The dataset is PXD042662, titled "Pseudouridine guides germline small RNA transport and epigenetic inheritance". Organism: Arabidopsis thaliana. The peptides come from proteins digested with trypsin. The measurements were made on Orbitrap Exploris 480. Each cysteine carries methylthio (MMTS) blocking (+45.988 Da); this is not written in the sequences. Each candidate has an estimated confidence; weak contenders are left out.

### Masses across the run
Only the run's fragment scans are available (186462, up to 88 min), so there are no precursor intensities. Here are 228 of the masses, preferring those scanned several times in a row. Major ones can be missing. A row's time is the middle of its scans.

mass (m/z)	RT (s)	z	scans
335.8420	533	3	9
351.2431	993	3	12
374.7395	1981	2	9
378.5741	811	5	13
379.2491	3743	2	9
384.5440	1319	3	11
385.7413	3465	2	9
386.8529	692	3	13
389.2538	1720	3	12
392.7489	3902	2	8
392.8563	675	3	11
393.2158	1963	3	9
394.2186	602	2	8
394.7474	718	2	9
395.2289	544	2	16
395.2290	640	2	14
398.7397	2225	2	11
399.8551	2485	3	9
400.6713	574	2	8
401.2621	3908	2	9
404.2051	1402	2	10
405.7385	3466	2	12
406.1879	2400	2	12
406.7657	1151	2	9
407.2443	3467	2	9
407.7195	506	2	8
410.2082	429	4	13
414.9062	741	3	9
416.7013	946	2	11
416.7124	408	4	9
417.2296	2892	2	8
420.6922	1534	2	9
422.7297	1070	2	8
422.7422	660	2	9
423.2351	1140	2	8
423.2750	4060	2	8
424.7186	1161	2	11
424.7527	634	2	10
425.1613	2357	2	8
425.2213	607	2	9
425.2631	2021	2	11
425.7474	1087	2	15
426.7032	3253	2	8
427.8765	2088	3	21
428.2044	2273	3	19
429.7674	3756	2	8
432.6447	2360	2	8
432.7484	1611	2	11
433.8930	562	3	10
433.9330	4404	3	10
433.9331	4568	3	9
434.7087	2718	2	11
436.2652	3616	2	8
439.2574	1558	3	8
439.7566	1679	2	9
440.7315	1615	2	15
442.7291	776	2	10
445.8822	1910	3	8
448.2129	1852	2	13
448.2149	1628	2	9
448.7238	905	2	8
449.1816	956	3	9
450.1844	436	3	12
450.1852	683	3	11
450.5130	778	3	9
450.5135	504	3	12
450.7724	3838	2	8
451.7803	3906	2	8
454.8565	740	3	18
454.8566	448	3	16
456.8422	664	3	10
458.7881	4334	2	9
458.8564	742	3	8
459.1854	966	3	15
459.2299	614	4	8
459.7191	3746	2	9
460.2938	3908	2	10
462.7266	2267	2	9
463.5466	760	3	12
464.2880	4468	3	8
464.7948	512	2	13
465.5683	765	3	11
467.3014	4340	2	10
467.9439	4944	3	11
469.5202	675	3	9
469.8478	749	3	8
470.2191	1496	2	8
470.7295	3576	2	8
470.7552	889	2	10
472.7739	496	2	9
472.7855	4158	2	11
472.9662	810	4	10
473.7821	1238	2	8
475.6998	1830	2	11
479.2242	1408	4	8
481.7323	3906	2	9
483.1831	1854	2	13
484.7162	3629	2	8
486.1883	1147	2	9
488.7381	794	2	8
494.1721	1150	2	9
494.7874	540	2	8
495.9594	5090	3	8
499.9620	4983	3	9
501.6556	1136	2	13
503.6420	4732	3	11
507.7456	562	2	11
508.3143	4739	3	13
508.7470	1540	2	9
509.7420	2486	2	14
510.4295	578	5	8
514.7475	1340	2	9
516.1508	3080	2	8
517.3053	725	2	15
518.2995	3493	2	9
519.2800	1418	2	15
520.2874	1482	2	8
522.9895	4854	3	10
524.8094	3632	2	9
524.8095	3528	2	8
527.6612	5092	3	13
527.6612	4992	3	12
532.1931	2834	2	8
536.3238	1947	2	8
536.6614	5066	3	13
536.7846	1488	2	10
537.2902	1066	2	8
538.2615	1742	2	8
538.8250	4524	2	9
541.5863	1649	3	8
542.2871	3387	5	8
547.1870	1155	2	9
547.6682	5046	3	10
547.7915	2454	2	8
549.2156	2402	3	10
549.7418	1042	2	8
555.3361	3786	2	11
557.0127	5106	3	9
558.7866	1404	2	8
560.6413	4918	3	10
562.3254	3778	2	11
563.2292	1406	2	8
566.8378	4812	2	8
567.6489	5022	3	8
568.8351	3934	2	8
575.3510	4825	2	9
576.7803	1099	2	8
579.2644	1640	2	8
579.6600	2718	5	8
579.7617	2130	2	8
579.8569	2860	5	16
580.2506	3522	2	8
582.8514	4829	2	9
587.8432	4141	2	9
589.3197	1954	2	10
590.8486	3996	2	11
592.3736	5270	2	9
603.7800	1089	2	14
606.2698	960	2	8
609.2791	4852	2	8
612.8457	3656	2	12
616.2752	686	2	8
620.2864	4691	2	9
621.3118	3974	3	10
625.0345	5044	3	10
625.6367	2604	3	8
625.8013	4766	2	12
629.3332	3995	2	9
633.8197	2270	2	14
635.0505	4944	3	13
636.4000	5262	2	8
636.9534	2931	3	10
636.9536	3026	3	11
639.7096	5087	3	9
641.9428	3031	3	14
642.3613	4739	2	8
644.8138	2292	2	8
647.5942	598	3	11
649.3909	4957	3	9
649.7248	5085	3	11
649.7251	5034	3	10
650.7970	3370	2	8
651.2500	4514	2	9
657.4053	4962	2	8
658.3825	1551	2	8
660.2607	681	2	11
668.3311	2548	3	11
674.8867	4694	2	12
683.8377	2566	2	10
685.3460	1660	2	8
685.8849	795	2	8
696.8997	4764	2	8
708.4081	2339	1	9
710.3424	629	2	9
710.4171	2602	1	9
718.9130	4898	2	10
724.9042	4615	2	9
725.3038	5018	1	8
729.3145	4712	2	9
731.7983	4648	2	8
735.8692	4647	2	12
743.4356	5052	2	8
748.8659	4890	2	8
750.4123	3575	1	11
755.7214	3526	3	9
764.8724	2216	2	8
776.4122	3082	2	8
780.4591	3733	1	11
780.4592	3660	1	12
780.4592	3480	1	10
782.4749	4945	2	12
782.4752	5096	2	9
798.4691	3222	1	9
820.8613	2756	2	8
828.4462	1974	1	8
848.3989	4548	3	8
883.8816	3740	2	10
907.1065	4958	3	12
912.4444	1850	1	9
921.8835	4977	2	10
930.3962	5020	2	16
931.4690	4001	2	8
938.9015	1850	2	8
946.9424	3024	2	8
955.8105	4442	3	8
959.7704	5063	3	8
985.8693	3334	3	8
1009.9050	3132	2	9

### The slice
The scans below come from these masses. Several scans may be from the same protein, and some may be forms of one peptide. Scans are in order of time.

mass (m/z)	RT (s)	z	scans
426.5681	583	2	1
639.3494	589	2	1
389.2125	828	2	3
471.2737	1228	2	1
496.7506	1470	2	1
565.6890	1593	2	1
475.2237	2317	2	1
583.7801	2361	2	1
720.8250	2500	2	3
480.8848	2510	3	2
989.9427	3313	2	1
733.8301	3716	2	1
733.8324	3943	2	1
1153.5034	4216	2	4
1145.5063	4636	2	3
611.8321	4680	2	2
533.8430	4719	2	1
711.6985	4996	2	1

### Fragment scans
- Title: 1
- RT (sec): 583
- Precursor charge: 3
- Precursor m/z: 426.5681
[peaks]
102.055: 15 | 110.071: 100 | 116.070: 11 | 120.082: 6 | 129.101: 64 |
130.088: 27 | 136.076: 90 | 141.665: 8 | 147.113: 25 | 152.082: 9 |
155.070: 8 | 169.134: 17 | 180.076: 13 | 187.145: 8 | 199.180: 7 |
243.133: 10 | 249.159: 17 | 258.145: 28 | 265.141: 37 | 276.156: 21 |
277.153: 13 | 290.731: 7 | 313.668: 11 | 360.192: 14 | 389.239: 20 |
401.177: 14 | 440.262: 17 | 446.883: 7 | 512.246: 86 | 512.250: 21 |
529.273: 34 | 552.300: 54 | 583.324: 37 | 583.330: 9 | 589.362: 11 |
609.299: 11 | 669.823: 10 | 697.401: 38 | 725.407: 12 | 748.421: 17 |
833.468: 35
Proposed sequence: KREDPVYLEK as its M+1 isotope (0.99)
Peak identities:
102.055,immonium E
129.101,y1-H2O
130.088,y1-NH3
136.076,immonium Y
147.113,y1
243.133,internal LE
249.159,internal YL-CO
258.145,y2-H2O
265.141,b4++
276.156,y2
277.153,internal YL
313.668,b5++
360.192,internal PVY
389.239,y3
401.177,internal RED
512.246,b4-NH3
529.273,b4
552.300,y4
609.299,b5-NH3
697.401,a6
725.407,b6
748.421,y6

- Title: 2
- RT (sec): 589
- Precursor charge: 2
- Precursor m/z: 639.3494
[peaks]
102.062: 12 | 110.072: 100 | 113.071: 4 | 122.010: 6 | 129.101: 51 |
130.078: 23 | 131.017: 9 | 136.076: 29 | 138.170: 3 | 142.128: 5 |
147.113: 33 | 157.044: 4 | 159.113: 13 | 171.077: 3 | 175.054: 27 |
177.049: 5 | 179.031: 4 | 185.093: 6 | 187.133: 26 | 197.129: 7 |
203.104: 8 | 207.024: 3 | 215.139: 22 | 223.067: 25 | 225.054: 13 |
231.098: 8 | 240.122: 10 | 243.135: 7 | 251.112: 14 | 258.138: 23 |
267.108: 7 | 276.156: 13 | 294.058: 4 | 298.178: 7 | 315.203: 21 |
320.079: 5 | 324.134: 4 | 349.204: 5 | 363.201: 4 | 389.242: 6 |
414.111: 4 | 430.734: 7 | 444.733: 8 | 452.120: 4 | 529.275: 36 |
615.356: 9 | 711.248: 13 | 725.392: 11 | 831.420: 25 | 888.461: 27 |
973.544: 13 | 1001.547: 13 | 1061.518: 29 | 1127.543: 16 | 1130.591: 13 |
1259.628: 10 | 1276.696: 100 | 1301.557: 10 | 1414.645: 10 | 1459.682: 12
Proposed sequence: KREDPVYLEK as its M+1 isotope (0.99)
Peak identities:
129.101,y1-H2O
136.076,immonium Y
147.113,y1
276.156,y2
363.201,b6++
389.242,y3
444.733,b7++
529.275,b4
725.392,b6
888.461,b7
973.544,a8
1001.547,b8
1130.591,b9
1276.696,p

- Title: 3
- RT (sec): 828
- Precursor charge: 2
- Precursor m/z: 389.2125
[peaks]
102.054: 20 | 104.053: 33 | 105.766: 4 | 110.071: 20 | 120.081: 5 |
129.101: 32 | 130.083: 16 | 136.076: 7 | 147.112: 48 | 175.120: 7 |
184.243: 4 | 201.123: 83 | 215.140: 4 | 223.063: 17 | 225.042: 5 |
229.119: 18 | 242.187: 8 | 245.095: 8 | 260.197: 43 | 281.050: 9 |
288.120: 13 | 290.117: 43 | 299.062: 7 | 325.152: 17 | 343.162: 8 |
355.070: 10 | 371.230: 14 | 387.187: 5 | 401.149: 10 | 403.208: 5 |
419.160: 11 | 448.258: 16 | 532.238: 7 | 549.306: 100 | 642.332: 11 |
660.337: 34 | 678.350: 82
Proposed sequence: VETGMIK (0.99)
Peak identities:
102.054,immonium E
104.053,immonium M
129.101,y1-H2O
147.112,y1
201.123,a2
229.119,b2
242.187,y2-H2O
260.197,y2
288.120,internal ETG
290.117,internal TGM
387.187,b4
419.160,internal ETGM
448.258,y4
549.306,y5
660.337,y6-H2O
678.350,y6

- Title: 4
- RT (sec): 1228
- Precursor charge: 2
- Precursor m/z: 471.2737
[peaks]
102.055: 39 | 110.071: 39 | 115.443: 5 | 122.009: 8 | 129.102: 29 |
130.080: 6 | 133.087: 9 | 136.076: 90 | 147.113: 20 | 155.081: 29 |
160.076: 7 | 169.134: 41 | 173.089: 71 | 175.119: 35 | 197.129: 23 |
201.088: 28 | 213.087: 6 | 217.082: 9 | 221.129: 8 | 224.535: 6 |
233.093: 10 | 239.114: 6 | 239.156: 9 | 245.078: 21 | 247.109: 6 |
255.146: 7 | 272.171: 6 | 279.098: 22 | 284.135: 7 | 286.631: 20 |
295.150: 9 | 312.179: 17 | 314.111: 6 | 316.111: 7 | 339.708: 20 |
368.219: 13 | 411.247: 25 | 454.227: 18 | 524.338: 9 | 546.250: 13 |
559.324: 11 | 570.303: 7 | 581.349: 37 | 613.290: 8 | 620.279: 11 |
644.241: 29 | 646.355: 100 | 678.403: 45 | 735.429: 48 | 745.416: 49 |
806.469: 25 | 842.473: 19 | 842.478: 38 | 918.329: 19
Proposed sequence: VPVSSSLPR (0.99)
Peak identities:
169.134,a2
175.119,y1
197.129,b2
255.146,y2-NH3
272.171,y2
559.324,y5
646.355,y6
745.416,y7
842.473,y8

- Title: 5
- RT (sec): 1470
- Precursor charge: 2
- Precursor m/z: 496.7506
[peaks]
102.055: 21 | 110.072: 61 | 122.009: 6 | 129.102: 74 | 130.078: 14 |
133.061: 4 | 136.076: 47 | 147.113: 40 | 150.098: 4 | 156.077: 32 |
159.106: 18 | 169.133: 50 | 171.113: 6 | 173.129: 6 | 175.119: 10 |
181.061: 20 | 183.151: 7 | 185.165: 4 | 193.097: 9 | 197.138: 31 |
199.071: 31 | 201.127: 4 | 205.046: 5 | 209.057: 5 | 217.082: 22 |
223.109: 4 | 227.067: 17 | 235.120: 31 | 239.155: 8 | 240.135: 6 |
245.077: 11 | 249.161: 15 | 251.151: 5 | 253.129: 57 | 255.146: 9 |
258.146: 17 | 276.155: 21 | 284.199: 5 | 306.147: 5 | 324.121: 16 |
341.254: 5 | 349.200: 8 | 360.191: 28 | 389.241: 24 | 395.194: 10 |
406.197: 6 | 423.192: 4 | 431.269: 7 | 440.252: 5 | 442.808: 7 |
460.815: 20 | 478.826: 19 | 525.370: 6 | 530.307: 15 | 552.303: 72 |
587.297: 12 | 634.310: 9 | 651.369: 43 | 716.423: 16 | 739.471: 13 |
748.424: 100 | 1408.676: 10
Proposed sequence: EDPVYLEK (0.99)
Peak identities:
102.055,a1
129.102,y1-H2O
136.076,immonium Y
147.113,y1
217.082,a2
227.067,b2-H2O
245.077,b2
258.146,y2-H2O
276.155,y2
324.121,b3-H2O
360.191,internal PVY
389.241,y3
406.197,internal YLE
423.192,b4-H2O
552.303,y4
651.369,y5
748.424,y6

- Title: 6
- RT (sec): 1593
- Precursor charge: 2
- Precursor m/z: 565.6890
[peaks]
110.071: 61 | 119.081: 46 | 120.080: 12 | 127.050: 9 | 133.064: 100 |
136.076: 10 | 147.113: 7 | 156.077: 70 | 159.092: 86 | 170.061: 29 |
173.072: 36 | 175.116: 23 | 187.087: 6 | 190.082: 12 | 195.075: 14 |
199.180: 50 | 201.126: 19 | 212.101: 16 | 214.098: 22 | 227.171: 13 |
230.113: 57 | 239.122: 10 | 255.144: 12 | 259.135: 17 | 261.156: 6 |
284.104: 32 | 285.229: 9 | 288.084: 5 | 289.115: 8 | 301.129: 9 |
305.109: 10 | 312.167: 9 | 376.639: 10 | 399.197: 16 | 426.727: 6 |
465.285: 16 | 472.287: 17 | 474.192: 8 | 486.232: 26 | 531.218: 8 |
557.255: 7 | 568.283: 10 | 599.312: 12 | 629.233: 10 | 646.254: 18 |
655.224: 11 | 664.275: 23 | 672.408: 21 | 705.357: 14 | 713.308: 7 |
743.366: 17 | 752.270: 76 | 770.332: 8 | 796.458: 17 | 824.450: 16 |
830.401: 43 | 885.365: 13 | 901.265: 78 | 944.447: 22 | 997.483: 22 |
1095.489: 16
Proposed sequence: TQCPSECDR (0.95)
Peak identities:
175.116,y1
212.101,b2-H2O
230.113,b2
376.639,y6++
752.270,y6
901.265,y7

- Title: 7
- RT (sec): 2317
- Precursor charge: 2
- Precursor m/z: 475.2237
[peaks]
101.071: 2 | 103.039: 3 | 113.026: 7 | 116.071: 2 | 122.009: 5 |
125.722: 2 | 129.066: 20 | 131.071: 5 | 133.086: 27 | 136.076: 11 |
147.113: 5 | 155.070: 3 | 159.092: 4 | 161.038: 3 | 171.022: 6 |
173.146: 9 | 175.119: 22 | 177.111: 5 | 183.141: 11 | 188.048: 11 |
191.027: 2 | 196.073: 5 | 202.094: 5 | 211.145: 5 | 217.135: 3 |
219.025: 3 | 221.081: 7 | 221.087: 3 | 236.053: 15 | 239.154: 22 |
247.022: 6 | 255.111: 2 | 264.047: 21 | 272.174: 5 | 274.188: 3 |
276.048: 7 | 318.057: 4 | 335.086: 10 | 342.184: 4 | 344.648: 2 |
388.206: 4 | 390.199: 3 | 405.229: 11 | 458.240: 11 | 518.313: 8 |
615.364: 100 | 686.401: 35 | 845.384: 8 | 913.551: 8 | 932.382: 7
Proposed sequence: NCAPIMVR (0.99)
Peak identities:
175.119,y1
211.145,internal PI
236.053,a2
247.022,b2-NH3
264.047,b2
274.188,y2
318.057,b3-NH3
335.086,b3
342.184,internal PIM
388.206,y3-NH3
405.229,y3
518.313,y4
615.364,y5
686.401,y6

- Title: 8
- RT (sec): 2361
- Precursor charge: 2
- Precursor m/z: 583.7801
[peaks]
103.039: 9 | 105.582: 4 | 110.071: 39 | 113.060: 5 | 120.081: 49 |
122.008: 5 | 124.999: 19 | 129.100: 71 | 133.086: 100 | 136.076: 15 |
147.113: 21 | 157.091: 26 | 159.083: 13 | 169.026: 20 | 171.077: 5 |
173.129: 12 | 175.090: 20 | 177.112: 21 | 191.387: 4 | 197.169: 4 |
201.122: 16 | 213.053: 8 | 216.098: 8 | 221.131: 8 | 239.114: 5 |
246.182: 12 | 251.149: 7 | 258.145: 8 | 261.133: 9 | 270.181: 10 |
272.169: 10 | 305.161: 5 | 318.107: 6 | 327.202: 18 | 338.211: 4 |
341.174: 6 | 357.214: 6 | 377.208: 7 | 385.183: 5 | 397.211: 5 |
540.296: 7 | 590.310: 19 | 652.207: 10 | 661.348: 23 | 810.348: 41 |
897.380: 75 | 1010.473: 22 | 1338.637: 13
Proposed sequence: GVLSCASQEVK (0.99)
Peak identities:
129.100,a2
147.113,y1
246.182,y2
270.181,b3
357.214,b4
590.310,y5
661.348,y6
810.348,y7
897.380,y8
1010.473,y9

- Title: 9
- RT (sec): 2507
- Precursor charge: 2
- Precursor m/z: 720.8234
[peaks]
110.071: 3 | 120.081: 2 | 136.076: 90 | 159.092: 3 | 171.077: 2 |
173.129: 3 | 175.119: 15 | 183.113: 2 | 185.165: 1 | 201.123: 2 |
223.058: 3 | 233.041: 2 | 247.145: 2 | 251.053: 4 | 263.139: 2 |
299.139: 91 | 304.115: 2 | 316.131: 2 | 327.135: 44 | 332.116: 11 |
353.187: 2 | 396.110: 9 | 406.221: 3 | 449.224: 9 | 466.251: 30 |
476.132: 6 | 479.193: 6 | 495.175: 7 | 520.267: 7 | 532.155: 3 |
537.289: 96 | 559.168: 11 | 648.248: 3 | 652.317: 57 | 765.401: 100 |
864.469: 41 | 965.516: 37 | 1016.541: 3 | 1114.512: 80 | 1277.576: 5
Proposed sequence: YYCTVIDAPGHR (0.99)
Peak identities:
110.071,immonium H
136.076,immonium Y
173.129,internal TV-CO
175.119,y1
183.113,internal TV-H2O
201.123,internal TV
223.058,internal CT-CO
233.041,internal CT-H2O
251.053,internal CT
299.139,a2
327.135,b2
449.224,y4-NH3
466.251,y4
476.132,b3
520.267,y5-NH3
537.289,y5
559.168,b4-H2O
652.317,y6
765.401,y7
864.469,y8
965.516,y9
1114.512,y10
1277.576,y11

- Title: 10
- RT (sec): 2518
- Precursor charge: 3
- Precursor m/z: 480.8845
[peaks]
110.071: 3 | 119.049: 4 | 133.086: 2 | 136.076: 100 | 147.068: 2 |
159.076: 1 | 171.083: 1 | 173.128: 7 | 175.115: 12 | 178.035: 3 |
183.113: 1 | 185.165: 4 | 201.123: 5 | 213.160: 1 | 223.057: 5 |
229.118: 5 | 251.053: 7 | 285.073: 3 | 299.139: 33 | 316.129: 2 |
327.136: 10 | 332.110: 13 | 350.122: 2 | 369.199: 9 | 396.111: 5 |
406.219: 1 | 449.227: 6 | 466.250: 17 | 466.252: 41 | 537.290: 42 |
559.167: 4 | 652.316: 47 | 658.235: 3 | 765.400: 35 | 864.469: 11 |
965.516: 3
Same neutral mass as scan 9, at another charge and at about the same time. The peaks in common include scan 9's b2, y4, y5, y6, y7, y8 and y9.
Proposed sequence: YYCTVIDAPGHR (0.99)
Peak identities:
110.071,immonium H
136.076,immonium Y
173.128,internal TV-CO
183.113,internal TV-H2O
185.165,internal VI-CO
201.123,internal TV
213.160,internal VI
223.057,internal CT-CO
229.118,internal ID
251.053,internal CT
299.139,a2
327.136,b2
332.110,internal CTV-H2O
350.122,internal CTV
369.199,y3
449.227,y4-NH3
466.252,y4
537.290,y5
559.167,b4-H2O
652.316,y6
658.235,b5-H2O
765.400,y7
864.469,y8
965.516,y9

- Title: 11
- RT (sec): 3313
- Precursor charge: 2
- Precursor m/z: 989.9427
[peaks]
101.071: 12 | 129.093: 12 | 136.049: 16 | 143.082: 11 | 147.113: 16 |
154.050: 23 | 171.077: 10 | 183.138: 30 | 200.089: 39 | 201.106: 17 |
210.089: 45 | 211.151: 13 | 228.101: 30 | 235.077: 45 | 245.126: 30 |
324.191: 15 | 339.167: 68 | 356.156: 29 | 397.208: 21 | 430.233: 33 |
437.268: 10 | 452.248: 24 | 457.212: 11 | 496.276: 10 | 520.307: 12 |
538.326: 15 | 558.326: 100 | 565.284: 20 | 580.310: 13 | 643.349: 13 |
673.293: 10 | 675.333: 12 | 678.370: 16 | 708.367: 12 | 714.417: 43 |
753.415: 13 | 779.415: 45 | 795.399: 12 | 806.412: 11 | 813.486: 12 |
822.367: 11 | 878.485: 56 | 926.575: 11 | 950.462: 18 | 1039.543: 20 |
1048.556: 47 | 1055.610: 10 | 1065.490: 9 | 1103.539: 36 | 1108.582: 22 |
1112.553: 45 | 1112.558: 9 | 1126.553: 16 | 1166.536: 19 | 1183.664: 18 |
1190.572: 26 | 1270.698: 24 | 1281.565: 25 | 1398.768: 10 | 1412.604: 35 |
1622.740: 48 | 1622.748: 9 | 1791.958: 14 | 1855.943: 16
Proposed sequence: not identified

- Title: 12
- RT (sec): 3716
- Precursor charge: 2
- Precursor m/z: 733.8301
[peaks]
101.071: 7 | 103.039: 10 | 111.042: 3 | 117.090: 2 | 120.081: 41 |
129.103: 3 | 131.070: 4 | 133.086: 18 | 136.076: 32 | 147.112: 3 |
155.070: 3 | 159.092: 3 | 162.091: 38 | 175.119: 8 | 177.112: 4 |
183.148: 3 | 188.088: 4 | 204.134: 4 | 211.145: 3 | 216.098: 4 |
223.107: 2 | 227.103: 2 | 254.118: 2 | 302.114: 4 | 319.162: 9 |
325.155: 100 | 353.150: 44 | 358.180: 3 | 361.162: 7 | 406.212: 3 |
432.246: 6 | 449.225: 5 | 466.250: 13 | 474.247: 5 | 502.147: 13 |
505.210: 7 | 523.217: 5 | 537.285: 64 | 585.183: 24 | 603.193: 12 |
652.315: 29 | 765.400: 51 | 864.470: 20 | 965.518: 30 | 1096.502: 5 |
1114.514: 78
Against scan 9, this peptide measures about 26.01 Da heavier. The peaks in common include that scan's y1, y4, y5, y6, y7, y8, y9 and y10. Shifted by that mass: scan 9's b2 to 353.150, b3 to 502.147.
Proposed sequence: [+26.0157]-YYCTVIDAPGHR (0.85)
Peak identities:
136.076,immonium Y
162.091,a1
175.119,y1
325.155,a2
353.150,b2
449.225,y4-NH3
466.250,y4
502.147,b3
537.285,y5
585.183,b4-H2O
603.193,b4
652.315,y6
765.400,y7
864.470,y8
965.518,y9
1096.502,y10-H2O
1114.514,y10

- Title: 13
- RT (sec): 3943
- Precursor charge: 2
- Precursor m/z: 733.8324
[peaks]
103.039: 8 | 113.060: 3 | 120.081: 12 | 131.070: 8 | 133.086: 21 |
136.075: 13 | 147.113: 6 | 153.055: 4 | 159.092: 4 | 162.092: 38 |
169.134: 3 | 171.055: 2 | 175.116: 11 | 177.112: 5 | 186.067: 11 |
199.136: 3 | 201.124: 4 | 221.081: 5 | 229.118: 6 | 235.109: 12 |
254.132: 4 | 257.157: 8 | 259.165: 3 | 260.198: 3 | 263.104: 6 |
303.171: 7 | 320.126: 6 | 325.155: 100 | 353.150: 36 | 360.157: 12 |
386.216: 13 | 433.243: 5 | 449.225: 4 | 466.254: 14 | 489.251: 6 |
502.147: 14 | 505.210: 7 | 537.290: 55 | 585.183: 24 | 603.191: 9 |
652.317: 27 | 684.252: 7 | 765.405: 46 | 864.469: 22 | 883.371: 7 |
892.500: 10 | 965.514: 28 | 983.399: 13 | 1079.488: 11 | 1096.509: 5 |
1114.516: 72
The same precursor as scan 12, but 4 min later. Recurring here: scan 12's b4, y4, y5, y6, y7, y8, y9 and y10.
Proposed sequence: [+26.0157]-YYCTVIDAPGHR (0.85)
Peak identities:
136.075,immonium Y
162.092,a1
201.124,internal TV
229.118,internal ID
325.155,a2
353.150,b2
449.225,y4-NH3
466.254,y4
502.147,b3
537.290,y5
585.183,b4-H2O
603.191,b4
652.317,y6
684.252,b5-H2O
765.405,y7
864.469,y8
965.514,y9
983.399,b8-H2O
1096.509,y10-H2O
1114.516,y10

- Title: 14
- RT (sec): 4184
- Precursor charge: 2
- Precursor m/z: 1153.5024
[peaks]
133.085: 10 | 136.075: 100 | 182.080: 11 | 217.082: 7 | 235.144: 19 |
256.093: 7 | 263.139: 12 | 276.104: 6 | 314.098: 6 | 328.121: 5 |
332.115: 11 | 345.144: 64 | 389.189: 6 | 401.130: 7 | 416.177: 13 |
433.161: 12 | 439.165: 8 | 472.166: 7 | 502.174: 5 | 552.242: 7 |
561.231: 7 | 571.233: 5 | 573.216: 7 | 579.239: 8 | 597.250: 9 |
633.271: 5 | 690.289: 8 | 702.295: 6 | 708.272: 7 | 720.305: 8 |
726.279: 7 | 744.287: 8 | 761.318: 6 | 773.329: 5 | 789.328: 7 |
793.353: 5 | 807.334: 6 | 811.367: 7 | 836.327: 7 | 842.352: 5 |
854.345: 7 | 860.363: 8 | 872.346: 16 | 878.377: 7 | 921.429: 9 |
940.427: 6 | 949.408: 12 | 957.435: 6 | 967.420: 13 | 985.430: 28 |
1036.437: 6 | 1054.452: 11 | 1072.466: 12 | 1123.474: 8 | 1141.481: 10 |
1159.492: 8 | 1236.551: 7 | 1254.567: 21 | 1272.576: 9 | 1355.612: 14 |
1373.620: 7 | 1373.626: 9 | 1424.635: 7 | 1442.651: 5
Proposed sequence: SSSTAYM[+15.9949]QLSSLTSEDSAVYY (0.99)
Peak identities:
136.075,immonium Y
182.080,y1
217.082,internal SE
235.144,internal VY-CO
263.139,internal VY
345.144,y2
416.177,b5-H2O
439.165,internal YM[+15.9949]Q
579.239,b6-H2O
597.250,b6
726.279,b7-H2O
744.287,b7
872.346,b8
921.429,b9-CH4SO
957.435,a9
967.420,b9-H2O
985.430,b9
1054.452,b10-H2O
1072.466,b10
1141.481,b11-H2O
1159.492,b11
1254.567,b12-H2O
1272.576,b12
1355.612,b13-H2O
1373.626,b13
1442.651,b14-H2O

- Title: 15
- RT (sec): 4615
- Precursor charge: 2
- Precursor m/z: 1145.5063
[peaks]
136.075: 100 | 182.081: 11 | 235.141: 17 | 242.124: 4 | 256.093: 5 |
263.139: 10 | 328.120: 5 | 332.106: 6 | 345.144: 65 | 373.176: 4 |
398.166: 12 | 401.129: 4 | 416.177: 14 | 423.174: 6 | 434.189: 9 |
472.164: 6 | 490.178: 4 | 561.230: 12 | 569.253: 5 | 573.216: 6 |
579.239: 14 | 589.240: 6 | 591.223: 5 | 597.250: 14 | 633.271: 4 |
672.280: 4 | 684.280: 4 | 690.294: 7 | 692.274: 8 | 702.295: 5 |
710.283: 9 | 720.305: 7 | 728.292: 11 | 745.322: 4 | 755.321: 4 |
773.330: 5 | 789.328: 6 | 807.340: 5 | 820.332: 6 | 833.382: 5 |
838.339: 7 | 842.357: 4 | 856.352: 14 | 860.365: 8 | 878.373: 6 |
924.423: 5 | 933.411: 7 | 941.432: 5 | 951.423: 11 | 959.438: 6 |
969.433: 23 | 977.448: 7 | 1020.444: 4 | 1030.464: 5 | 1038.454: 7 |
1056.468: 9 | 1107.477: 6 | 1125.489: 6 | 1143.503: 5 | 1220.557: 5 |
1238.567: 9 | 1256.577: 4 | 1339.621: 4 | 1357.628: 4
Compared with scan 14, this peptide measures about 15.99 Da lighter. The peaks in common include scan 14's b6, y1 and y2. Moved by the same mass: scan 14's b7 to 728.292, b8 to 856.352, b9 to 969.433, b10 to 1056.468, b11 to 1143.503.
Proposed sequence: SSSTAYMQLSSLTSEDSAVYY (0.99)
Peak identities:
136.075,immonium Y
182.081,y1
263.139,internal VY
332.106,internal SED
345.144,y2
416.177,b5-H2O
434.189,b5
569.253,a6
579.239,b6-H2O
597.250,b6
710.283,b7-H2O
728.292,b7
838.339,b8-H2O
856.352,b8
941.432,a9
951.423,b9-H2O
969.433,b9
1038.454,b10-H2O
1056.468,b10
1125.489,b11-H2O
1143.503,b11
1238.567,b12-H2O
1256.577,b12
1339.621,b13-H2O
1357.628,b13

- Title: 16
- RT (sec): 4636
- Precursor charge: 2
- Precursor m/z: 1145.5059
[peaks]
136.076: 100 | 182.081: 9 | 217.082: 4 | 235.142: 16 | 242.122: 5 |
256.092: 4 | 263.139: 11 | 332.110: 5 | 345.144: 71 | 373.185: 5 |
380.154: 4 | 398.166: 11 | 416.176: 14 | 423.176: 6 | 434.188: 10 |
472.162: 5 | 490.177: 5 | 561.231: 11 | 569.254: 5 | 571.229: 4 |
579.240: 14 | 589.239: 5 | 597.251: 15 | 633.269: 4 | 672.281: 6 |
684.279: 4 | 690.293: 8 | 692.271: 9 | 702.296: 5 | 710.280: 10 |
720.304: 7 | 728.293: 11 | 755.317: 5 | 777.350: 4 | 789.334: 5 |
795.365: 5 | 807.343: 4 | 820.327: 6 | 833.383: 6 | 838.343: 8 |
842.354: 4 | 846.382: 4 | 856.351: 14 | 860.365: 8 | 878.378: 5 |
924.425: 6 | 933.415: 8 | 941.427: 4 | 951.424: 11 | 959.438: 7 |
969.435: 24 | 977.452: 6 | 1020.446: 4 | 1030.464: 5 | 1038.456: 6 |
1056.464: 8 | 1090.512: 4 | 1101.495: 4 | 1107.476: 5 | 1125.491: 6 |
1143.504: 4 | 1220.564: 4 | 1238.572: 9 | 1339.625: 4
The same precursor as scan 15 and at about the same time. Shared peaks include that scan's b6, b7, b8, b9, b10, b11, y1 and y2.
Proposed sequence: SSSTAYMQLSSLTSEDSAVYY (0.90)
Peak identities:
136.076,immonium Y
182.081,y1
217.082,internal SE
235.142,internal VY-CO
263.139,internal VY
332.110,internal SED
345.144,y2
416.176,b5-H2O
434.188,b5
569.254,a6
579.240,b6-H2O
597.251,b6
710.280,b7-H2O
728.293,b7
838.343,b8-H2O
856.351,b8
951.424,b9-H2O
969.435,b9
1038.456,b10-H2O
1056.464,b10
1125.491,b11-H2O
1143.504,b11
1238.572,b12-H2O
1339.625,b13-H2O

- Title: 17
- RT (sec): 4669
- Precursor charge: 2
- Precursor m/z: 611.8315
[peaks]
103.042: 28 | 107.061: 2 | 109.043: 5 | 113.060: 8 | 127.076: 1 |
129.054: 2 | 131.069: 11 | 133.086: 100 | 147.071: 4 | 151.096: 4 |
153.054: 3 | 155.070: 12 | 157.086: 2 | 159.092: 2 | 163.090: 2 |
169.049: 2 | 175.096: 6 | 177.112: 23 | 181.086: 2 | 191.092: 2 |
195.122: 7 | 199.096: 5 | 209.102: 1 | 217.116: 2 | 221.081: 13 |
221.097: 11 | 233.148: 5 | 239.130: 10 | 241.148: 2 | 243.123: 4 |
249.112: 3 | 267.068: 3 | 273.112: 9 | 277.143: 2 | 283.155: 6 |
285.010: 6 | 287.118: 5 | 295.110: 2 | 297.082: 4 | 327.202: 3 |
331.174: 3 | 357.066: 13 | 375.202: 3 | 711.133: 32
Proposed sequence: unassigned

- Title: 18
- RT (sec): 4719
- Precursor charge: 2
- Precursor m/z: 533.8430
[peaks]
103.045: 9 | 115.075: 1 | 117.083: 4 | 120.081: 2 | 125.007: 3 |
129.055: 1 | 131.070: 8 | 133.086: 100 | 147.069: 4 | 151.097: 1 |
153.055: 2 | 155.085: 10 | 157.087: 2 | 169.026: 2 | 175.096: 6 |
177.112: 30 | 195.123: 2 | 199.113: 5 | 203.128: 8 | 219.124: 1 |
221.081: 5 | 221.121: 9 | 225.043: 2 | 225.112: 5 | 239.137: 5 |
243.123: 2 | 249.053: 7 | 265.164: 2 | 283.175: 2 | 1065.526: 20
Proposed sequence: no confident match

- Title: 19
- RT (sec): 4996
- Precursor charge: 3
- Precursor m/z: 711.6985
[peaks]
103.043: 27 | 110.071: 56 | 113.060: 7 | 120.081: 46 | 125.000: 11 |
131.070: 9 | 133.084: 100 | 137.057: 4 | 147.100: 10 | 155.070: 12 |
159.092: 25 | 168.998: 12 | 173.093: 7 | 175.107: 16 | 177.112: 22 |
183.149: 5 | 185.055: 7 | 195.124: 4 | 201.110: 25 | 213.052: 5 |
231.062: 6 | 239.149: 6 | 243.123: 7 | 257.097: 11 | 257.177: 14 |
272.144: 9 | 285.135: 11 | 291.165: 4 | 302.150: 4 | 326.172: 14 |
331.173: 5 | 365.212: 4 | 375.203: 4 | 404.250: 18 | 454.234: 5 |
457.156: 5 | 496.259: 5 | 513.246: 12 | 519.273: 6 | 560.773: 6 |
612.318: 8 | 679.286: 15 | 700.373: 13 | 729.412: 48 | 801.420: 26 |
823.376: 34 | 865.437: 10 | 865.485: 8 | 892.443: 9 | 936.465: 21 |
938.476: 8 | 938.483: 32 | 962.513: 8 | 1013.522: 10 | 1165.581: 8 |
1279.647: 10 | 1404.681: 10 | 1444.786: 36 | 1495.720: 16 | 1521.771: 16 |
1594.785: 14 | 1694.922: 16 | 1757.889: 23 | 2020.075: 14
Proposed sequence: DLFHVLEHEFHPLDLGSK (0.99)
Peak identities:
110.071,immonium H
120.081,immonium F
291.165,y3
326.172,internal PLD
365.212,y7++
404.250,y4
496.259,b8++
513.246,b4
519.273,y5
560.773,b9++
612.318,b5
729.412,y7
865.437,b14++
1013.522,y9
1279.647,y11
1404.681,b11
1521.771,y13
1757.889,y15

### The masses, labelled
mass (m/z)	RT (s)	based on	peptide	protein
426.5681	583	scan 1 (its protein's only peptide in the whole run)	KREDPVYLEK as its M+1 isotope	TAF2 (rests on one peptide)
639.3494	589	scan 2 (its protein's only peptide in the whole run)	KREDPVYLEK as its M+1 isotope	TAF2 (rests on one peptide)
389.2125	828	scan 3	VETGMIK	A1
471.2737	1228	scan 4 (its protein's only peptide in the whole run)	VPVSSSLPR	ROS3 (rests on one peptide)
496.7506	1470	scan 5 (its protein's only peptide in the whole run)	EDPVYLEK	TAF2 (rests on one peptide)
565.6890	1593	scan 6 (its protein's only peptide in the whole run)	TQCPSECDR	GASA4 (rests on one peptide)
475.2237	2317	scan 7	NCAPIMVR	APX1
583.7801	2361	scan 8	GVLSCASQEVK	TIF3A1
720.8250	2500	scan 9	YYCTVIDAPGHR	A1
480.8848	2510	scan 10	YYCTVIDAPGHR	A1
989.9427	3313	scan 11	unknown	-
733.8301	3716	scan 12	[+26.0157]-YYCTVIDAPGHR	A1
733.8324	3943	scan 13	[+26.0157]-YYCTVIDAPGHR	A1
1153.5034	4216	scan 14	SSSTAYM[+15.9949]QLSSLTSEDSAVYY	-
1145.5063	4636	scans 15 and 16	SSSTAYMQLSSLTSEDSAVYY	-
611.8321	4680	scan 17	unknown	-
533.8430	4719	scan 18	unknown	-
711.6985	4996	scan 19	DLFHVLEHEFHPLDLGSK	TIF3A1

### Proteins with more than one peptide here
- Scans 1, 2 and 5: 2 peptides of Transcription initiation factor TFIID subunit 2 (TAF2, Q8LPF0). These scans cover residues 1303-1312 of its 1390 residues.
- Scans 3, 9, 10, 12 and 13: 2 peptides of Elongation factor 1-alpha 1 (A1, P0DH99). These scans cover residues 85-96 and 255-261 of its 449 residues.
- Scans 8 and 19: 2 peptides of Eukaryotic translation initiation factor 3 subunit A (TIF3A1, Q9LD55). These scans cover residues 385-413 of its 987 residues.